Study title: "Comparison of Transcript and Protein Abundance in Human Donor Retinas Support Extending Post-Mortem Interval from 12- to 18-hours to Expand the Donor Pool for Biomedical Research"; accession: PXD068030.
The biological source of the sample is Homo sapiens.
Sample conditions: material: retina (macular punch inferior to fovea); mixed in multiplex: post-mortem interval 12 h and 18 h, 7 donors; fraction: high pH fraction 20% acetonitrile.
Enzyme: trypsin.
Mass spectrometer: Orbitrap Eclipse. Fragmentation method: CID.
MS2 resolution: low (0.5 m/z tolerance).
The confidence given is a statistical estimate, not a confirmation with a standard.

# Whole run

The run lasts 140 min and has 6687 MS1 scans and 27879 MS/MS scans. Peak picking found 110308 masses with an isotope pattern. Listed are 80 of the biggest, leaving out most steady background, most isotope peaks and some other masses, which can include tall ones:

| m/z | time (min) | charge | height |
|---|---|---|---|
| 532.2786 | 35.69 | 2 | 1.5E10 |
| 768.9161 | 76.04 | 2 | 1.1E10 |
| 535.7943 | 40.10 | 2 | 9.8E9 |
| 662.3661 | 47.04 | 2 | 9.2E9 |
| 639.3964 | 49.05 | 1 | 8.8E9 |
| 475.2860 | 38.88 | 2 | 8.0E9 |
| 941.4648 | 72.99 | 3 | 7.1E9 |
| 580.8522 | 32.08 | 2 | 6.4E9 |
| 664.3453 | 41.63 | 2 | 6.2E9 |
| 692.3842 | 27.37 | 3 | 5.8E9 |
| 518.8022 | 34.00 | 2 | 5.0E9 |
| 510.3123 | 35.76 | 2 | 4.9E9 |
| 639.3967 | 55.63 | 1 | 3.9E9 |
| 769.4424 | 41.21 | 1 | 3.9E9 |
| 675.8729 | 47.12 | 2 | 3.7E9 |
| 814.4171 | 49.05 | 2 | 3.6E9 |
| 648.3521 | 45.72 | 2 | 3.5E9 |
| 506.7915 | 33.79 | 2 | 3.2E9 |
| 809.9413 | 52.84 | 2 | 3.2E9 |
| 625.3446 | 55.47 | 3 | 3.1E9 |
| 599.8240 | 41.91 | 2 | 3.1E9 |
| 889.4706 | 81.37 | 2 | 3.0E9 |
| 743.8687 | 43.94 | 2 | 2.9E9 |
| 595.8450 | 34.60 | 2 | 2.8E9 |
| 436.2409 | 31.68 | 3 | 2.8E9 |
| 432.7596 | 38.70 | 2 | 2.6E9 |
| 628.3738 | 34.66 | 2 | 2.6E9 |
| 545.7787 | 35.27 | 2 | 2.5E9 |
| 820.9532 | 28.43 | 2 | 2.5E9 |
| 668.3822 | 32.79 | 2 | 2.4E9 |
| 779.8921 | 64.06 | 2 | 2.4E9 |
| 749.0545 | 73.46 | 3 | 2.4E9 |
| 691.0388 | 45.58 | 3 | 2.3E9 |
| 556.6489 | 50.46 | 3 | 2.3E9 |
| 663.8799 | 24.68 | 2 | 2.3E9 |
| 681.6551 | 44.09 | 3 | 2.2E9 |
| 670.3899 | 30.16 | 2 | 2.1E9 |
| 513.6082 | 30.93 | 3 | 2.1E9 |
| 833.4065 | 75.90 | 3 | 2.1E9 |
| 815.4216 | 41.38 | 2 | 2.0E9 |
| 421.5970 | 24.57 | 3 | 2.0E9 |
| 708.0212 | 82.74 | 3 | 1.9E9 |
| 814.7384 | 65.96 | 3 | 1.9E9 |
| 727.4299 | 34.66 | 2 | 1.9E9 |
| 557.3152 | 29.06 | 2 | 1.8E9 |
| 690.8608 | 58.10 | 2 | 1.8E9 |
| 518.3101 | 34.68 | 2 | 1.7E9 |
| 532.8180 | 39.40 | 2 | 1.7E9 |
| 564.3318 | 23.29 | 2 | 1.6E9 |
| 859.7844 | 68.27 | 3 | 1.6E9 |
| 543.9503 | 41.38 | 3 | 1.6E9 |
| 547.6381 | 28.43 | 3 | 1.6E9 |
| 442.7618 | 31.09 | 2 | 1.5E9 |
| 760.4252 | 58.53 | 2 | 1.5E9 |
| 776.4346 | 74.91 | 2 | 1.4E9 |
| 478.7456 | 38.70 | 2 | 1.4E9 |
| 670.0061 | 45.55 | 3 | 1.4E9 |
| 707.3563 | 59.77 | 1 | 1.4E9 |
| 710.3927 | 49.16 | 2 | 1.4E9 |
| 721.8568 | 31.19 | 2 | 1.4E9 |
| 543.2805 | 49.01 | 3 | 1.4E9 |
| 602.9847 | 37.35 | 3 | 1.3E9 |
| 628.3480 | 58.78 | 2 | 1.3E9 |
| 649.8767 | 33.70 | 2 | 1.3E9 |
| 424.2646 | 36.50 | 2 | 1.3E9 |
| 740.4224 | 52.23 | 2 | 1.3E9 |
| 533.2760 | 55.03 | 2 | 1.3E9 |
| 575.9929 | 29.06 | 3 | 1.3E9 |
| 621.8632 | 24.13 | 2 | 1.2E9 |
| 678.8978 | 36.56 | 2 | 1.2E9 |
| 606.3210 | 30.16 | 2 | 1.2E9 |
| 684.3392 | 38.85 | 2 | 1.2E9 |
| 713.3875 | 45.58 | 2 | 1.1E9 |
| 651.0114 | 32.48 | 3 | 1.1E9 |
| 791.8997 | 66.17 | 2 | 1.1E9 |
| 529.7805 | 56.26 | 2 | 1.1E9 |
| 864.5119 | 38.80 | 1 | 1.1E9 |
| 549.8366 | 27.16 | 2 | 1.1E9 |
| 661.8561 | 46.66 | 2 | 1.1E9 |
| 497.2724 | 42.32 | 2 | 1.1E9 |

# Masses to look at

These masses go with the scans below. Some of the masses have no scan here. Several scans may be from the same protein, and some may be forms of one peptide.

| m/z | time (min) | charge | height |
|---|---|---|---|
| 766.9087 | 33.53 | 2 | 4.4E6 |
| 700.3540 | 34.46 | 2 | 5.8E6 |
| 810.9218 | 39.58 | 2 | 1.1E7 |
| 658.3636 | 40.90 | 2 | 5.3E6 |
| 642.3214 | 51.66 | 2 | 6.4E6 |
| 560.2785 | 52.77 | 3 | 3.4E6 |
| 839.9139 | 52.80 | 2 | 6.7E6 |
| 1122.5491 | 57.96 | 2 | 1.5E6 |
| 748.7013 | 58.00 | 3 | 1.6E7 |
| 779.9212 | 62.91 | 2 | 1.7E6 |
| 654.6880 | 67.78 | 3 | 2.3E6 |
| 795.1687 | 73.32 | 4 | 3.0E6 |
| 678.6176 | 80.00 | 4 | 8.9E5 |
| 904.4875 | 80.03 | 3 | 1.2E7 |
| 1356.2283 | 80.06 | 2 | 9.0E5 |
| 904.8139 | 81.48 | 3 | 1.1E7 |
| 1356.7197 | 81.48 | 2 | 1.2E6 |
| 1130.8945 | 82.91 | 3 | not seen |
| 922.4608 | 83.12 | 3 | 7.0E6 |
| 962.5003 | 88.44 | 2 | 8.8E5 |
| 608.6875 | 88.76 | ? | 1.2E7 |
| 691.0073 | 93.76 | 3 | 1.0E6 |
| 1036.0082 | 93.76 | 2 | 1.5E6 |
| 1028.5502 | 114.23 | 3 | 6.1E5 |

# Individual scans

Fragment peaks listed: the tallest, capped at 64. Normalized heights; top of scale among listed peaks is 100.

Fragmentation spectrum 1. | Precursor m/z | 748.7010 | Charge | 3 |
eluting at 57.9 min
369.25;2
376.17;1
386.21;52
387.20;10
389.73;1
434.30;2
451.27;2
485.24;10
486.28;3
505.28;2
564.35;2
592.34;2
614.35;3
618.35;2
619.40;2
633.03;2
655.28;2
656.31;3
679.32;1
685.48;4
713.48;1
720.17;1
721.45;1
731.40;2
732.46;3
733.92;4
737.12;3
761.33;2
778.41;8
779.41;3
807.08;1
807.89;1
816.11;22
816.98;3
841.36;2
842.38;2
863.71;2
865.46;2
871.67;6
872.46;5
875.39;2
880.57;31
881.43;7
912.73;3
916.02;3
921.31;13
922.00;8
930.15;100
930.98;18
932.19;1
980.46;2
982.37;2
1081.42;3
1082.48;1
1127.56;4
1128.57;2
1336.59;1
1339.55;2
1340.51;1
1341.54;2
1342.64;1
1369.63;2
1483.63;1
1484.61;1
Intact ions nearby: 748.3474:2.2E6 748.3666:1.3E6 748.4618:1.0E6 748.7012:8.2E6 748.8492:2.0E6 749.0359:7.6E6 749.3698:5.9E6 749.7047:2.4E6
Best candidate: [TMTpro]-EASSVSDFNQNFEVPNR [0.99]
Assignments: y3 at 386.21 | y3+i at 387.20 | b1 at 434.30 | y4 at 485.24 | y4+i at 486.28 | y5 at 614.35 | b10(2+) at 685.48 | b5 at 778.41 | b5+i at 779.41 | b12(2+) at 816.11 | b6 at 865.46 | y7 at 875.39 | b13(2+) at 880.57 | b14-18(2+) or b14-17(2+) at 921.31 | b14(2+) at 930.15 | b8 at 1127.56 | b8+i at 1128.57 | b10 at 1369.63

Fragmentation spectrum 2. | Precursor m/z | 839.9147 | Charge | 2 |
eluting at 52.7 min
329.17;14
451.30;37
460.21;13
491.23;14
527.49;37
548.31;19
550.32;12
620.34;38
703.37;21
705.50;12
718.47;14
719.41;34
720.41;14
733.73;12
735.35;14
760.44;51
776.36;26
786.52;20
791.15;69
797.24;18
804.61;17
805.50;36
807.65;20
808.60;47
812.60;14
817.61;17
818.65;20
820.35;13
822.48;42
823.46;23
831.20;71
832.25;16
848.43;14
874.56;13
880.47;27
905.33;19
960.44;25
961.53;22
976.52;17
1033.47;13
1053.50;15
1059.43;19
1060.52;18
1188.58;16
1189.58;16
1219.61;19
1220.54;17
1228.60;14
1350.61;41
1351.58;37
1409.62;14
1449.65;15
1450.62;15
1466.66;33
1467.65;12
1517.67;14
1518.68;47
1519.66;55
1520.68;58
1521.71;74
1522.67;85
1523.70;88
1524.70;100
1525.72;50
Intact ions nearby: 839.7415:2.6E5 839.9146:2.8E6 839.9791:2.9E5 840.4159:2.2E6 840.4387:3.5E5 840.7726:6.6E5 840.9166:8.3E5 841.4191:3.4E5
Best candidate: [TMTpro]-GEEVEGAGWMPGR [0.99]
Assignments: y3 at 329.17 | y4 at 460.21 | b2 at 491.23 | b3 at 620.34 | y6 at 703.37 | b4 at 719.41 | b4+i at 720.41 | a5 at 820.35 | parent-18(2+) at 831.20 | b5 at 848.43 | b6 at 905.33 | y9 at 960.44 | b7 at 976.52 | b8 at 1033.47 | y10 at 1059.43 | y11 at 1188.58 | b9 at 1219.61 | b9+i at 1220.54 | b10 at 1350.61 | b10+i at 1351.58

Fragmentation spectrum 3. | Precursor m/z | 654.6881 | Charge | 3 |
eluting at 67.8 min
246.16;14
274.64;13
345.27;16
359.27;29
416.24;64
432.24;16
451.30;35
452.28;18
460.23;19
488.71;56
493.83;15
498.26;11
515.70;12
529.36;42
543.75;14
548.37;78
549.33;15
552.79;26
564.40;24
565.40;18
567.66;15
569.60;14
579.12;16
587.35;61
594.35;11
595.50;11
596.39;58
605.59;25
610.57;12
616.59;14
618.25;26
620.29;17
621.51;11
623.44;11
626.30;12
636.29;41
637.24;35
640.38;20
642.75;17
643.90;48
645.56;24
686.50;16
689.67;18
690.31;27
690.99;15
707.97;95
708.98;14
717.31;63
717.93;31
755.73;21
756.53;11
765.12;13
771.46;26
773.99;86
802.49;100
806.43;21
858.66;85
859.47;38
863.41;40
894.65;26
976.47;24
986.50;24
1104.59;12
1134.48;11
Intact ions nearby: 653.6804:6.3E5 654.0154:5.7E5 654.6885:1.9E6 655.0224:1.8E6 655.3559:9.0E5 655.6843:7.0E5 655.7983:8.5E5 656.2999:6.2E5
Best candidate: [TMTpro]-EGEGEGLQSLEIGIAR [0.99]
Assignments: y2 at 246.16 | y3 at 359.27 | y4 at 416.24 | y9(2+) at 493.83 | y5 at 529.36 | b8-18(2+) at 543.75 | b8(2+) at 552.79 | y11(2+) at 579.12 | b9-18(2+) at 587.35 | b9(2+) at 596.39 | b3 at 620.29 | y6-18 at 640.38 | b11(2+) at 717.31 | y15(2+) or b12-18(2+) at 765.12 | y7 at 771.46 | b12(2+) at 773.99 | b13(2+) at 802.49 | b5 at 806.43 | y8 at 858.66 | y8+i at 859.47 | b6 at 863.41 | b15(2+) at 894.65 | b7 at 976.47 | y9 at 986.50 | b8 at 1104.59

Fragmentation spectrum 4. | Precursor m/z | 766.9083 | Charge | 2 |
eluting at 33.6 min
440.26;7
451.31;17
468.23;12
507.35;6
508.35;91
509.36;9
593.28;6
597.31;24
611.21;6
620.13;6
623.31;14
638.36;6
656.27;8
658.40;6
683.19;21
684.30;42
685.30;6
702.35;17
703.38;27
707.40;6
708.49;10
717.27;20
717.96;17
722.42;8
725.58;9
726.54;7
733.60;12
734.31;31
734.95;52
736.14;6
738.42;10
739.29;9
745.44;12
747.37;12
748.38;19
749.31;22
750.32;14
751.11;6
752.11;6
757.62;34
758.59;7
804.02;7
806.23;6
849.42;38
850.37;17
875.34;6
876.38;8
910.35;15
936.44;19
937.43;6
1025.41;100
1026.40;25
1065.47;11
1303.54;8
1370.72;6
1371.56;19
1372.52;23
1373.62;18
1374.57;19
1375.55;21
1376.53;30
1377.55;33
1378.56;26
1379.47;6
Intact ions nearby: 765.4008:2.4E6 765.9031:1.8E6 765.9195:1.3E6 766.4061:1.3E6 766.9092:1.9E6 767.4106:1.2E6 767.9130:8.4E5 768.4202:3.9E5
Best candidate: [TMTpro]-YESPEN[Deamidated]GK[TMTpro] [0.99]
Assignments: a1 at 440.26 | y1 at 451.31 | b1 at 468.23 | y2 at 508.35 | y2+i at 509.36 | b2 at 597.31 | y3 at 623.31 | a3 at 656.27 | b3 at 684.30 | b3+i at 685.30 | parent-18(2+) at 757.62 | y5 at 849.42 | y5+i at 850.37 | b5 at 910.35 | y6 at 936.44 | y6+i at 937.43 | b6 at 1025.41 | b6+i at 1026.40 | y7 at 1065.47

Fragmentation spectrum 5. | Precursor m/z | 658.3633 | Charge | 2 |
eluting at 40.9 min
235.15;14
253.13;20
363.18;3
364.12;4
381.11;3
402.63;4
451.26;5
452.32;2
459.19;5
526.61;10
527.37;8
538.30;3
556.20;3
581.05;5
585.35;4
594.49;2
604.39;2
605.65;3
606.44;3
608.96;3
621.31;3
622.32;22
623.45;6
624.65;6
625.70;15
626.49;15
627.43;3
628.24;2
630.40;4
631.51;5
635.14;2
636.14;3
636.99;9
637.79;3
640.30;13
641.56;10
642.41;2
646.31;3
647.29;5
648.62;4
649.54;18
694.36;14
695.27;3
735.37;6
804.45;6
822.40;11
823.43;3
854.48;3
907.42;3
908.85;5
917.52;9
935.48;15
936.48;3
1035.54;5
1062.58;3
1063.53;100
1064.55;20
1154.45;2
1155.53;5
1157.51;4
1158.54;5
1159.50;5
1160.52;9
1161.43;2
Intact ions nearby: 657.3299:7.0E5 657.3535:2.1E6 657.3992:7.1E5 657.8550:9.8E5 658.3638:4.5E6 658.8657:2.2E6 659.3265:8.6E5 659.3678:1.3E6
Best candidate: [TMTpro]-TTDLSIQPH [0.99]
Assignments: y2-18 at 235.15 | y2 at 253.13 | y3-18 at 363.18 | y3-17 at 364.12 | y3 at 381.11 | b3-18 at 604.39 | b3 at 622.32 | b3+i at 623.45 | parent-18(2+) at 649.54 | y6 at 694.36 | y6+i at 695.27 | b4 at 735.37 | b5-18 at 804.45 | b5 at 822.40 | b5+i at 823.43 | b6-18 at 917.52 | b6 at 935.48 | b6+i at 936.48 | a7 at 1035.54 | b7 at 1063.53 | b7+i at 1064.55 | b8 at 1160.52 | b8+i at 1161.43

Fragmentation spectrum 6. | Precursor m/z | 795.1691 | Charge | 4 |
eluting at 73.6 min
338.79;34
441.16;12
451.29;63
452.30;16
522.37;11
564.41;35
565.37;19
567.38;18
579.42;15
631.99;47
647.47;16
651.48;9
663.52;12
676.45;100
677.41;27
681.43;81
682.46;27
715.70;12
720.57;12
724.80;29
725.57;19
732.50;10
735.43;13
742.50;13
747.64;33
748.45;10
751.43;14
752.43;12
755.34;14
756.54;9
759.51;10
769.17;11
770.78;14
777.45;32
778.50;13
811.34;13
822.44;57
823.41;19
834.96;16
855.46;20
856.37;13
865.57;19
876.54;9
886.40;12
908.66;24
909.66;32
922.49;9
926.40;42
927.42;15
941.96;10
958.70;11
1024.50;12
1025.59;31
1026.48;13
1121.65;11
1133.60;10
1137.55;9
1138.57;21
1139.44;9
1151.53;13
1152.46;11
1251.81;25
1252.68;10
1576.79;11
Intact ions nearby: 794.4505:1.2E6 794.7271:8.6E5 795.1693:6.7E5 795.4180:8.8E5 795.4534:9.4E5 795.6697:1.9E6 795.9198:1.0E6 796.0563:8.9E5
Best candidate: [TMTpro]-TDVMAPDVEVSQPSVEVDVEAPGAK[TMTpro] [0.99]
Assignments: y4(2+) at 338.79 | y1 at 451.29 | y1+i at 452.30 | y2 at 522.37 | y3 at 579.42 | b9(2+) at 631.99 | y4 at 676.45 | y4+i at 677.41 | b10(2+) at 681.43 | y5 at 747.64 | y5+i at 748.45 | b4 at 751.43 | b5 at 822.44 | b5+i at 823.41 | y14(2+) at 865.57 | y6 at 876.54 | y16(2+) at 958.70 | b8 at 1133.60 | b19(2+) at 1151.53 | b21(2+) at 1251.81 | b12 at 1576.79

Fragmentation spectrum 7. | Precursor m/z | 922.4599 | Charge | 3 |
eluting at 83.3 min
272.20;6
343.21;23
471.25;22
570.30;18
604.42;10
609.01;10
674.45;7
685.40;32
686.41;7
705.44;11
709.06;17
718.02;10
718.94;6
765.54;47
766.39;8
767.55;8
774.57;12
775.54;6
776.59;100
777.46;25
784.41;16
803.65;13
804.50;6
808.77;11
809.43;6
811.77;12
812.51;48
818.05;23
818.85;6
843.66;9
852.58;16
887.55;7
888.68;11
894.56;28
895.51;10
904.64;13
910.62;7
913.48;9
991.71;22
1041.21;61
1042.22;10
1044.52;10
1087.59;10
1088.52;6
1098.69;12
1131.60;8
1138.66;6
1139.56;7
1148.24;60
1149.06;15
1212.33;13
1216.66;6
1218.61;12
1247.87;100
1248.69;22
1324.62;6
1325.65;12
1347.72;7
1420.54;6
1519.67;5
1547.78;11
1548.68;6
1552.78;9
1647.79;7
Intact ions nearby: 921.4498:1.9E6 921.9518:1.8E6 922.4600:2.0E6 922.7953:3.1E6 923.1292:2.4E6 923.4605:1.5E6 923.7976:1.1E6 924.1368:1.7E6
Best candidate: [TMTpro]-AEVTAPDVEMSLSSMEVDVQAPR [0.99]
Assignments: y2 at 272.20 | y3 at 343.21 | y4 at 471.25 | y5 at 570.30 | b3 at 604.42 | b9(2+) at 609.01 | b10(2+) at 674.45 | y6 at 685.40 | y6+i at 686.41 | b4 at 705.44 | b11-18(2+) at 709.06 | b11(2+) at 718.02 | b12-18(2+) at 765.54 | b12(2+) at 774.57 | b5 at 776.59 | b5+i at 777.46 | y7 at 784.41 | b13(2+) at 818.05 | b14-18(2+) at 852.58 | y8 at 913.48 | b16(2+) at 991.71 | b17(2+) at 1041.21 | y9 at 1044.52 | b8 at 1087.59 | b8+i at 1088.52 | b18(2+) at 1098.69 | y10 at 1131.60 | b19(2+) at 1148.24 | b20(2+) at 1212.33 | b9 at 1216.66 | y11 at 1218.61 | b21(2+) at 1247.87 | b10 at 1347.72 | b12 at 1547.78 | b12+i at 1548.68

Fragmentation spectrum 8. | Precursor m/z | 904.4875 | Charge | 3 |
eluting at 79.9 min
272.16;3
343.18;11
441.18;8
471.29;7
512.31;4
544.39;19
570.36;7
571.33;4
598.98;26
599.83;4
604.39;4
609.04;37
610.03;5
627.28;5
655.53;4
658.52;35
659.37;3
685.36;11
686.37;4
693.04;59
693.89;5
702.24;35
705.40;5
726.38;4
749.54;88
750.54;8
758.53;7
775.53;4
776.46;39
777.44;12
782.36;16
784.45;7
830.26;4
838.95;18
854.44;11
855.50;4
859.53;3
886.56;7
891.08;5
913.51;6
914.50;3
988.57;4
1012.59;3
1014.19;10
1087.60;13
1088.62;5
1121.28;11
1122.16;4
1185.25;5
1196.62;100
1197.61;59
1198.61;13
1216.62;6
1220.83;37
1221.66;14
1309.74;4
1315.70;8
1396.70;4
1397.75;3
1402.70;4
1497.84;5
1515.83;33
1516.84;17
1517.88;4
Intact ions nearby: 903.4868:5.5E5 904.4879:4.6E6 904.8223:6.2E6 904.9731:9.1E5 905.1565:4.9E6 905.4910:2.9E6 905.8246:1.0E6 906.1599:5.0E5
Best candidate: [TMTpro]-AEVTAPDVEVSLPSVEVDVQAPR [0.99]
Assignments: y2 at 272.16 | y3 at 343.18 | y4 at 471.29 | b8(2+) at 544.39 | y5 at 570.36 | y5+i at 571.33 | y11(2+) at 598.98 | b3 at 604.39 | b9(2+) at 609.04 | y12(2+) at 655.53 | b10(2+) at 658.52 | y6 at 685.36 | y6+i at 686.37 | b11-18(2+) at 693.04 | b11(2+) at 702.24 | b4 at 705.40 | b12-18(2+) at 749.54 | b5 at 776.46 | b5+i at 777.44 | y7 at 784.45 | b15-18(2+) at 891.08 | y8 at 913.51 | y8+i at 914.50 | b7 at 988.57 | y9 at 1012.59 | b17(2+) at 1014.19 | b8 at 1087.60 | b8+i at 1088.62 | b19(2+) at 1121.28 | b20(2+) at 1185.25 | y11 at 1196.62 | y11+i at 1197.61 | b9 at 1216.62 | b21(2+) at 1220.83 | y12 at 1309.74 | b10 at 1315.70 | y13 at 1396.70 | y13+i at 1397.75 | b11 at 1402.70 | b12-18 at 1497.84 | b12 at 1515.83 | b12+i at 1516.84

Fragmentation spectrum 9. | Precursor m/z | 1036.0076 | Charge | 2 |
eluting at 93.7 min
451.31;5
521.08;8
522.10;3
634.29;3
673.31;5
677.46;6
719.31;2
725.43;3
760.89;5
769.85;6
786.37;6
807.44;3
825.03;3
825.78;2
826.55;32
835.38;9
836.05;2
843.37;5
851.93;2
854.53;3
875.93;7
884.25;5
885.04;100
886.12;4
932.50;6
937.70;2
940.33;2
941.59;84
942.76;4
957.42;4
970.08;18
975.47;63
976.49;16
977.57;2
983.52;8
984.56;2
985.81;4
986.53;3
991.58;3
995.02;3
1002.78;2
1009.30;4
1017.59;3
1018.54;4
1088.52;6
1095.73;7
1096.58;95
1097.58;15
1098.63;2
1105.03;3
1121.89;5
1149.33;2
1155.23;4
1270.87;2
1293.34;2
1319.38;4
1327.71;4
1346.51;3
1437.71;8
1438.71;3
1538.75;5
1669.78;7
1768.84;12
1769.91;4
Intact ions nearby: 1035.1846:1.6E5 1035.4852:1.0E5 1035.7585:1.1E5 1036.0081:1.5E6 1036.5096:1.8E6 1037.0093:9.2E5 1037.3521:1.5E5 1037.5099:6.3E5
Best candidate: [TMTpro]-C[Carbamidomethyl]FIEEIPDETMVIGN [0.99]
Assignments: y6 at 634.29 | b3 at 725.43 | a4 at 826.55 | b4 at 854.53 | y9-18 at 957.42 | y9 at 975.47 | y9+i at 976.49 | b5 at 983.52 | b5+i at 984.56 | y10 at 1088.52 | b6 at 1096.58 | b6+i at 1097.58 | b9 at 1437.71 | b9+i at 1438.71 | b10 at 1538.75 | b11 at 1669.78 | b12 at 1768.84 | b12+i at 1769.91

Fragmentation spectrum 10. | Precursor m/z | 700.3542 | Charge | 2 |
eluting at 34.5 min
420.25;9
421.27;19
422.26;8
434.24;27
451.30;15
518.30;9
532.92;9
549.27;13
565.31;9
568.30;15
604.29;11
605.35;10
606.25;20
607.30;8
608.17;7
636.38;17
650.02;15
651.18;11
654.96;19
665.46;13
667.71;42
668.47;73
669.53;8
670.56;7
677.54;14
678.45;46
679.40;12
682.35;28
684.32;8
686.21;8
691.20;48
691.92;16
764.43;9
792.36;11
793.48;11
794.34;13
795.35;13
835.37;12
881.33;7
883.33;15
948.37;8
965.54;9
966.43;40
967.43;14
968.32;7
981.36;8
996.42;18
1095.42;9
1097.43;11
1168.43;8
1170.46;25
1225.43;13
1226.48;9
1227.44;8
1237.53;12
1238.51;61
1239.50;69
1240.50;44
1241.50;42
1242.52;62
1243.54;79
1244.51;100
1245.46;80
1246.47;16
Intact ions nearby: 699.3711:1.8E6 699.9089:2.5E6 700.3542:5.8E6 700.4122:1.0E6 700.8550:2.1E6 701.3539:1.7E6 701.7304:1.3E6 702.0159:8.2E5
Best candidate: [TMTpro]-EMASC[Carbamidomethyl]ITQR [0.90]
Assignments: b1 at 434.24 | b2 at 565.31 | b3 at 636.38 | y5 at 677.54 | parent-18(2+) at 691.20 | y6 at 764.43 | y7 at 835.37 | b5 at 883.33 | y8-18 at 948.37 | y8 at 966.43 | y8+i at 967.43 | b6 at 996.42 | b7 at 1097.43 | b8 at 1225.43 | b8+i at 1226.48

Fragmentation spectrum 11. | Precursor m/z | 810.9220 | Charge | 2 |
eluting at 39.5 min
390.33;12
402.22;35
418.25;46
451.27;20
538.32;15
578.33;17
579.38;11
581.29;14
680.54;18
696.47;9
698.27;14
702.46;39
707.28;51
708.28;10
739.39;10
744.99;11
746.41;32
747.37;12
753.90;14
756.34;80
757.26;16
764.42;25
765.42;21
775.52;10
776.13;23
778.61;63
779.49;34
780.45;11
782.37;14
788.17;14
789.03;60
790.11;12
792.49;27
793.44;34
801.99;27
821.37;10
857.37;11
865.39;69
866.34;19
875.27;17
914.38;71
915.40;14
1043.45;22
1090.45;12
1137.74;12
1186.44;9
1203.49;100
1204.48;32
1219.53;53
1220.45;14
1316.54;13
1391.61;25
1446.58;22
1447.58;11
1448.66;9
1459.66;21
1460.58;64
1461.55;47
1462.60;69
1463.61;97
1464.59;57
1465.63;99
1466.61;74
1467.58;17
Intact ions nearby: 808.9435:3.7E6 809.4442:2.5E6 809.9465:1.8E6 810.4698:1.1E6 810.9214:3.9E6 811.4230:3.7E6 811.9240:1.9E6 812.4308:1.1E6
Best candidate: [TMTpro]-LC[Carbamidomethyl]EGTPQEGGLR [0.99]
Assignments: a1 at 390.33 | y4 at 402.22 | b1 at 418.25 | b2 at 578.33 | b3 at 707.28 | b3+i at 708.28 | b4-18 at 746.41 | b4-18+i at 747.37 | y7 at 756.34 | y7+i at 757.26 | b4 at 764.42 | parent-18(2+) at 801.99 | y8 at 857.37 | b5 at 865.39 | b5+i at 866.34 | y9 at 914.38 | y9+i at 915.40 | y10 at 1043.45 | b7 at 1090.45 | y11-17 at 1186.44 | y11 at 1203.49 | y11+i at 1204.48 | b8 at 1219.53 | b8+i at 1220.45 | b10-17 at 1316.54 | b11 at 1446.58 | b11+i at 1447.58

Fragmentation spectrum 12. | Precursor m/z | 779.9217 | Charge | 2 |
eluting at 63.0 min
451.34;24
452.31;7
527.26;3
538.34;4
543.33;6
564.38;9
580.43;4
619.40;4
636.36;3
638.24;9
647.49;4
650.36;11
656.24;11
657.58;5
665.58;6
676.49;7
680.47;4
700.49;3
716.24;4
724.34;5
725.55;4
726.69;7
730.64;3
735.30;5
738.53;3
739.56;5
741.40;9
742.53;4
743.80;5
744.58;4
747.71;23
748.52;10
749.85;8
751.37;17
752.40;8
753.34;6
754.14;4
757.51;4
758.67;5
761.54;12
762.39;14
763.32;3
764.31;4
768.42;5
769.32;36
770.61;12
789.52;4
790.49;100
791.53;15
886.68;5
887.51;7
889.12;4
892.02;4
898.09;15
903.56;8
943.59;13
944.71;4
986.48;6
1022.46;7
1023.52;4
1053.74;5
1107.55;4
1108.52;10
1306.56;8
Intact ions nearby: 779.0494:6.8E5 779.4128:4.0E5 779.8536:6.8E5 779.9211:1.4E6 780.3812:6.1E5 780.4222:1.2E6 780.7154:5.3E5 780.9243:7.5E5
Best candidate: EYYEALPELK[TMTpro] [0.60]
Assignments: y1 at 451.34 | y2 at 564.38 | b5-18 at 638.24 | b5 at 656.24 | y3-17 at 676.49 | b6-18 at 751.37 | b6-18+i at 752.40 | b6 at 769.32 | y4 at 790.49 | y4+i at 791.53 | y5 at 903.56 | b9 at 1108.52

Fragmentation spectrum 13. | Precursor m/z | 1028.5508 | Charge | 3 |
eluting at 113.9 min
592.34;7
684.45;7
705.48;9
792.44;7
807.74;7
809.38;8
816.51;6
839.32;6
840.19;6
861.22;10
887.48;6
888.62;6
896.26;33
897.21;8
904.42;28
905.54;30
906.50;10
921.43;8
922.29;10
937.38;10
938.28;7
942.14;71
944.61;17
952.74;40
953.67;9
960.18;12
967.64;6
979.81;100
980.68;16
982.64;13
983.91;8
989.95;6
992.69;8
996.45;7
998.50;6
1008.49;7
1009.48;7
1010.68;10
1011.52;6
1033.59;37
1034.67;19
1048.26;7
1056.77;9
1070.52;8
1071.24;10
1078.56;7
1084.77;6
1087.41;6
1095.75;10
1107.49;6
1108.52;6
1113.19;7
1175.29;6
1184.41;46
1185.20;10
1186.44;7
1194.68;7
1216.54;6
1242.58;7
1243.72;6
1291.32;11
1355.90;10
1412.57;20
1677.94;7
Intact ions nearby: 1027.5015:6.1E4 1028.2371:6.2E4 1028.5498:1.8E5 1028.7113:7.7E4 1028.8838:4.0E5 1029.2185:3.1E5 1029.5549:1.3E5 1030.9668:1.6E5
Best candidate: [TMTpro]-ATDLSIQPPSADLEVQAVQVDVELLE [0.90]
Assignments: b3 at 592.34 | b4 at 705.48 | b5 at 792.44 | b13(2+) at 807.74 | y7 at 816.51 | b6-18 at 887.48 | b6 at 905.54 | b6+i at 906.50 | b15(2+) at 921.43 | y8 at 944.61 | b7 at 1033.59 | b7+i at 1034.67 | b18(2+) at 1070.52 | b20-18(2+) at 1175.29 | b20(2+) at 1184.41 | y11 at 1242.58 | y11+i at 1243.72 | b22(2+) at 1291.32 | b23(2+) at 1355.90 | b24(2+) at 1412.57

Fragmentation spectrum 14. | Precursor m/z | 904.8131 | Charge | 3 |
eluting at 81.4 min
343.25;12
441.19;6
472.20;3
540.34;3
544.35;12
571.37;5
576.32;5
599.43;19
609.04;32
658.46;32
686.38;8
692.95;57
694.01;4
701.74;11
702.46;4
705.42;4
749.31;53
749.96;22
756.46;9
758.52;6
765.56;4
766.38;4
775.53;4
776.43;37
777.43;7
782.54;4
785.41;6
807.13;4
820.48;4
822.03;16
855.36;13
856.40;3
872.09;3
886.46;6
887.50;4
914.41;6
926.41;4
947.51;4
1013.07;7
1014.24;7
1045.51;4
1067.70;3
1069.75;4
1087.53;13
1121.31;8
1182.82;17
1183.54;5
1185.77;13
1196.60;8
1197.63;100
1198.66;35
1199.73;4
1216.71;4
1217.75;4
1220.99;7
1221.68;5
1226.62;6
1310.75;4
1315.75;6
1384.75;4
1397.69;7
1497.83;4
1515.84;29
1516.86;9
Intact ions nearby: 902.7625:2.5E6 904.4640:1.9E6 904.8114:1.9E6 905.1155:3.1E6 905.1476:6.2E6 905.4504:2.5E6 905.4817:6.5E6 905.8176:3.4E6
Best candidate: [TMTpro]-AEVTAPDVEVSLPSVEVDVEAPR [0.99]
Assignments: y3 at 343.25 | y4 at 472.20 | b8(2+) at 544.35 | y5 at 571.37 | a3 at 576.32 | y11(2+) at 599.43 | b9(2+) at 609.04 | b10(2+) at 658.46 | y6 at 686.38 | b11-18(2+) at 692.95 | b11(2+) at 701.74 | b4 at 705.42 | y14(2+) at 749.31 | b5 at 776.43 | b5+i at 777.43 | y7 at 785.41 | b13(2+) at 807.13 | b6-18 at 855.36 | b6-18+i at 856.40 | y8 at 914.41 | b8 at 1087.53 | b19(2+) at 1121.31 | b20(2+) at 1185.77 | y11 at 1197.63 | y11+i at 1198.66 | b9 at 1216.71 | b9+i at 1217.75 | y12 at 1310.75 | b10 at 1315.75 | b11-18 at 1384.75 | y13 at 1397.69 | b12-18 at 1497.83 | b12 at 1515.84 | b12+i at 1516.86

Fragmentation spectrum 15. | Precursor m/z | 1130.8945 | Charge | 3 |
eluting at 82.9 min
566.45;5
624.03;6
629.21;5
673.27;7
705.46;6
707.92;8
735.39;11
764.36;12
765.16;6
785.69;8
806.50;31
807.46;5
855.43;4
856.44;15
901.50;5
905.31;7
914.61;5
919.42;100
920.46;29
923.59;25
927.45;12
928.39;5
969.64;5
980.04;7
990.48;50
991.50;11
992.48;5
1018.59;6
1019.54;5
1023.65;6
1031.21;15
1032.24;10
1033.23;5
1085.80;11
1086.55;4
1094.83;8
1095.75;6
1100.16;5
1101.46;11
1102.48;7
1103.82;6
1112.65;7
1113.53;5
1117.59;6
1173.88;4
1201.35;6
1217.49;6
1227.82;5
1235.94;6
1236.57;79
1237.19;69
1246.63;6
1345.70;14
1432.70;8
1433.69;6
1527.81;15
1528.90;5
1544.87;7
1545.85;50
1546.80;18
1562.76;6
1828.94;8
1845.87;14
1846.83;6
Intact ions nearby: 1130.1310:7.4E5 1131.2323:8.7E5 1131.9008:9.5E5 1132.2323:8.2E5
Best candidate: [TMTpro]-AEVMAPDVEVSLPSVETDVQAPGSM[Oxidation]LDGAR [0.90]
Assignments: b4 at 735.39 | b5 at 806.50 | b5+i at 807.46 | y9-18 at 901.50 | y9 at 919.42 | y9+i at 920.46 | y18(2+) at 923.59 | y10 at 990.48 | y10+i at 991.50 | b7 at 1018.59 | b7+i at 1019.54 | y20(2+) at 1023.65 | y11-17 at 1101.46 | y11-17+i at 1102.48 | b8 at 1117.59 | b20(2+) at 1201.35 | y12 at 1217.49 | b21-18(2+) at 1227.82 | b21(2+) at 1236.57 | b9 at 1246.63 | b10 at 1345.70 | b11 at 1432.70 | b12-18 at 1527.81 | b12-18+i at 1528.90 | b27(2+) at 1544.87 | b12 at 1545.85 | b12+i at 1546.80 | y15 at 1562.76 | b15 at 1828.94 | y18 at 1845.87 | y18+i at 1846.83

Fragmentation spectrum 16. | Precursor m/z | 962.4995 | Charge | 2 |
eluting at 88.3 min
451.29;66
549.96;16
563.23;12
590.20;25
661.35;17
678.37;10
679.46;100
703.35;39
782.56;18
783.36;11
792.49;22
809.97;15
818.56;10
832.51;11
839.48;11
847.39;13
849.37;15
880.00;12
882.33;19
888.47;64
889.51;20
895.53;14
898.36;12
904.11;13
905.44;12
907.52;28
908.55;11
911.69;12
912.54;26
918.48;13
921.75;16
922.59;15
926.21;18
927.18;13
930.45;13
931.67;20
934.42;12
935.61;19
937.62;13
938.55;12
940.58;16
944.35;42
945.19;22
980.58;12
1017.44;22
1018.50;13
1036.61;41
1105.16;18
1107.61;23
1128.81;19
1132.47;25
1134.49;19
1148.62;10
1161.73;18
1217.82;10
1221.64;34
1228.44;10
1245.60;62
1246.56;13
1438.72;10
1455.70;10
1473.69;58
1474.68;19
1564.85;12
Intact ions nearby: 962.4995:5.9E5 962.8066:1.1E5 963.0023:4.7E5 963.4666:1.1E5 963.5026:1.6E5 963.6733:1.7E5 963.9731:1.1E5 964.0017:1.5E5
Best candidate: unidentified

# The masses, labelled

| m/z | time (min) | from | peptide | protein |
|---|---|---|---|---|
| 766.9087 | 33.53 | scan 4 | [TMTpro]-YESPEN[Deamidated]GK[TMTpro] | MNDA |
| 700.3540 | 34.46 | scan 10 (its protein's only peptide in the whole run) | [TMTpro]-EMASC[Carbamidomethyl]ITQR | TSR2 (rests on one peptide) |
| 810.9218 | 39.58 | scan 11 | [TMTpro]-LC[Carbamidomethyl]EGTPQEGGLR | AHNAK2 |
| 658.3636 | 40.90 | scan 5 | [TMTpro]-TTDLSIQPH | AHNAK2 |
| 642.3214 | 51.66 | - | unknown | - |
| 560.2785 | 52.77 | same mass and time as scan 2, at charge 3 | [TMTpro]-GEEVEGAGWMPGR | AHNAK2 |
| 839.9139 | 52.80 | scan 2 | [TMTpro]-GEEVEGAGWMPGR | AHNAK2 |
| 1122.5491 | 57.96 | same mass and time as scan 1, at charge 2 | [TMTpro]-EASSVSDFNQNFEVPNR | MNDA |
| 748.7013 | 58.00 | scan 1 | [TMTpro]-EASSVSDFNQNFEVPNR | MNDA |
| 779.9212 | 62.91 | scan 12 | EYYEALPELK[TMTpro] (uncertain) | PYGL, if the peptide is right |
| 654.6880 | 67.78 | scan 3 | [TMTpro]-EGEGEGLQSLEIGIAR | AHNAK2 |
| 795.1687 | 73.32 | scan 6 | [TMTpro]-TDVMAPDVEVSQPSVEVDVEAPGAK[TMTpro] | AHNAK2 |
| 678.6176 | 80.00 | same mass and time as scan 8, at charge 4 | [TMTpro]-AEVTAPDVEVSLPSVEVDVQAPR | AHNAK2 |
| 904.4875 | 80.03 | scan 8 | [TMTpro]-AEVTAPDVEVSLPSVEVDVQAPR | AHNAK2 |
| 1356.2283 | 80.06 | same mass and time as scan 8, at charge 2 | [TMTpro]-AEVTAPDVEVSLPSVEVDVQAPR | AHNAK2 |
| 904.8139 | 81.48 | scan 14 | [TMTpro]-AEVTAPDVEVSLPSVEVDVEAPR | AHNAK2 |
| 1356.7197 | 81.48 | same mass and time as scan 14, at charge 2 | [TMTpro]-AEVTAPDVEVSLPSVEVDVEAPR | AHNAK2 |
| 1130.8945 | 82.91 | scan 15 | [TMTpro]-AEVMAPDVEVSLPSVETDVQAPGSM[Oxidation]LDGAR | AHNAK2 |
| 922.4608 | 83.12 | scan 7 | [TMTpro]-AEVTAPDVEMSLSSMEVDVQAPR | AHNAK2 |
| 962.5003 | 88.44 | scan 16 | unknown | - |
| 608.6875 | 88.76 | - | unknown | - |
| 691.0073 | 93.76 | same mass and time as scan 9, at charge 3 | [TMTpro]-C[Carbamidomethyl]FIEEIPDETMVIGN | TMED4 (or a close relative) |
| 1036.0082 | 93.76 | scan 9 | [TMTpro]-C[Carbamidomethyl]FIEEIPDETMVIGN | TMED4 (or a close relative) |
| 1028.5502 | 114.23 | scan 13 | [TMTpro]-ATDLSIQPPSADLEVQAVQVDVELLE | AHNAK2 |

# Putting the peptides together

- Scans 1 and 4: 2 peptides of Myeloid cell nuclear differentiation antigen (MNDA, P41218). These scans cover residues 225-232 and 282-298 of its 407 residues.
- Scans 2, 3, 5, 6, 7, 8, 11, 13, 14 and 15: 10 peptides of Protein AHNAK2 (AHNAK2, Q8IVF2). These scans cover residues 404-415, 449-464, 529-541, 2435-2459, 2600-2622, 2930-2952, 3518-3543, 3755-3777, 3848-3856 and 4580-4609 of its 5795 residues.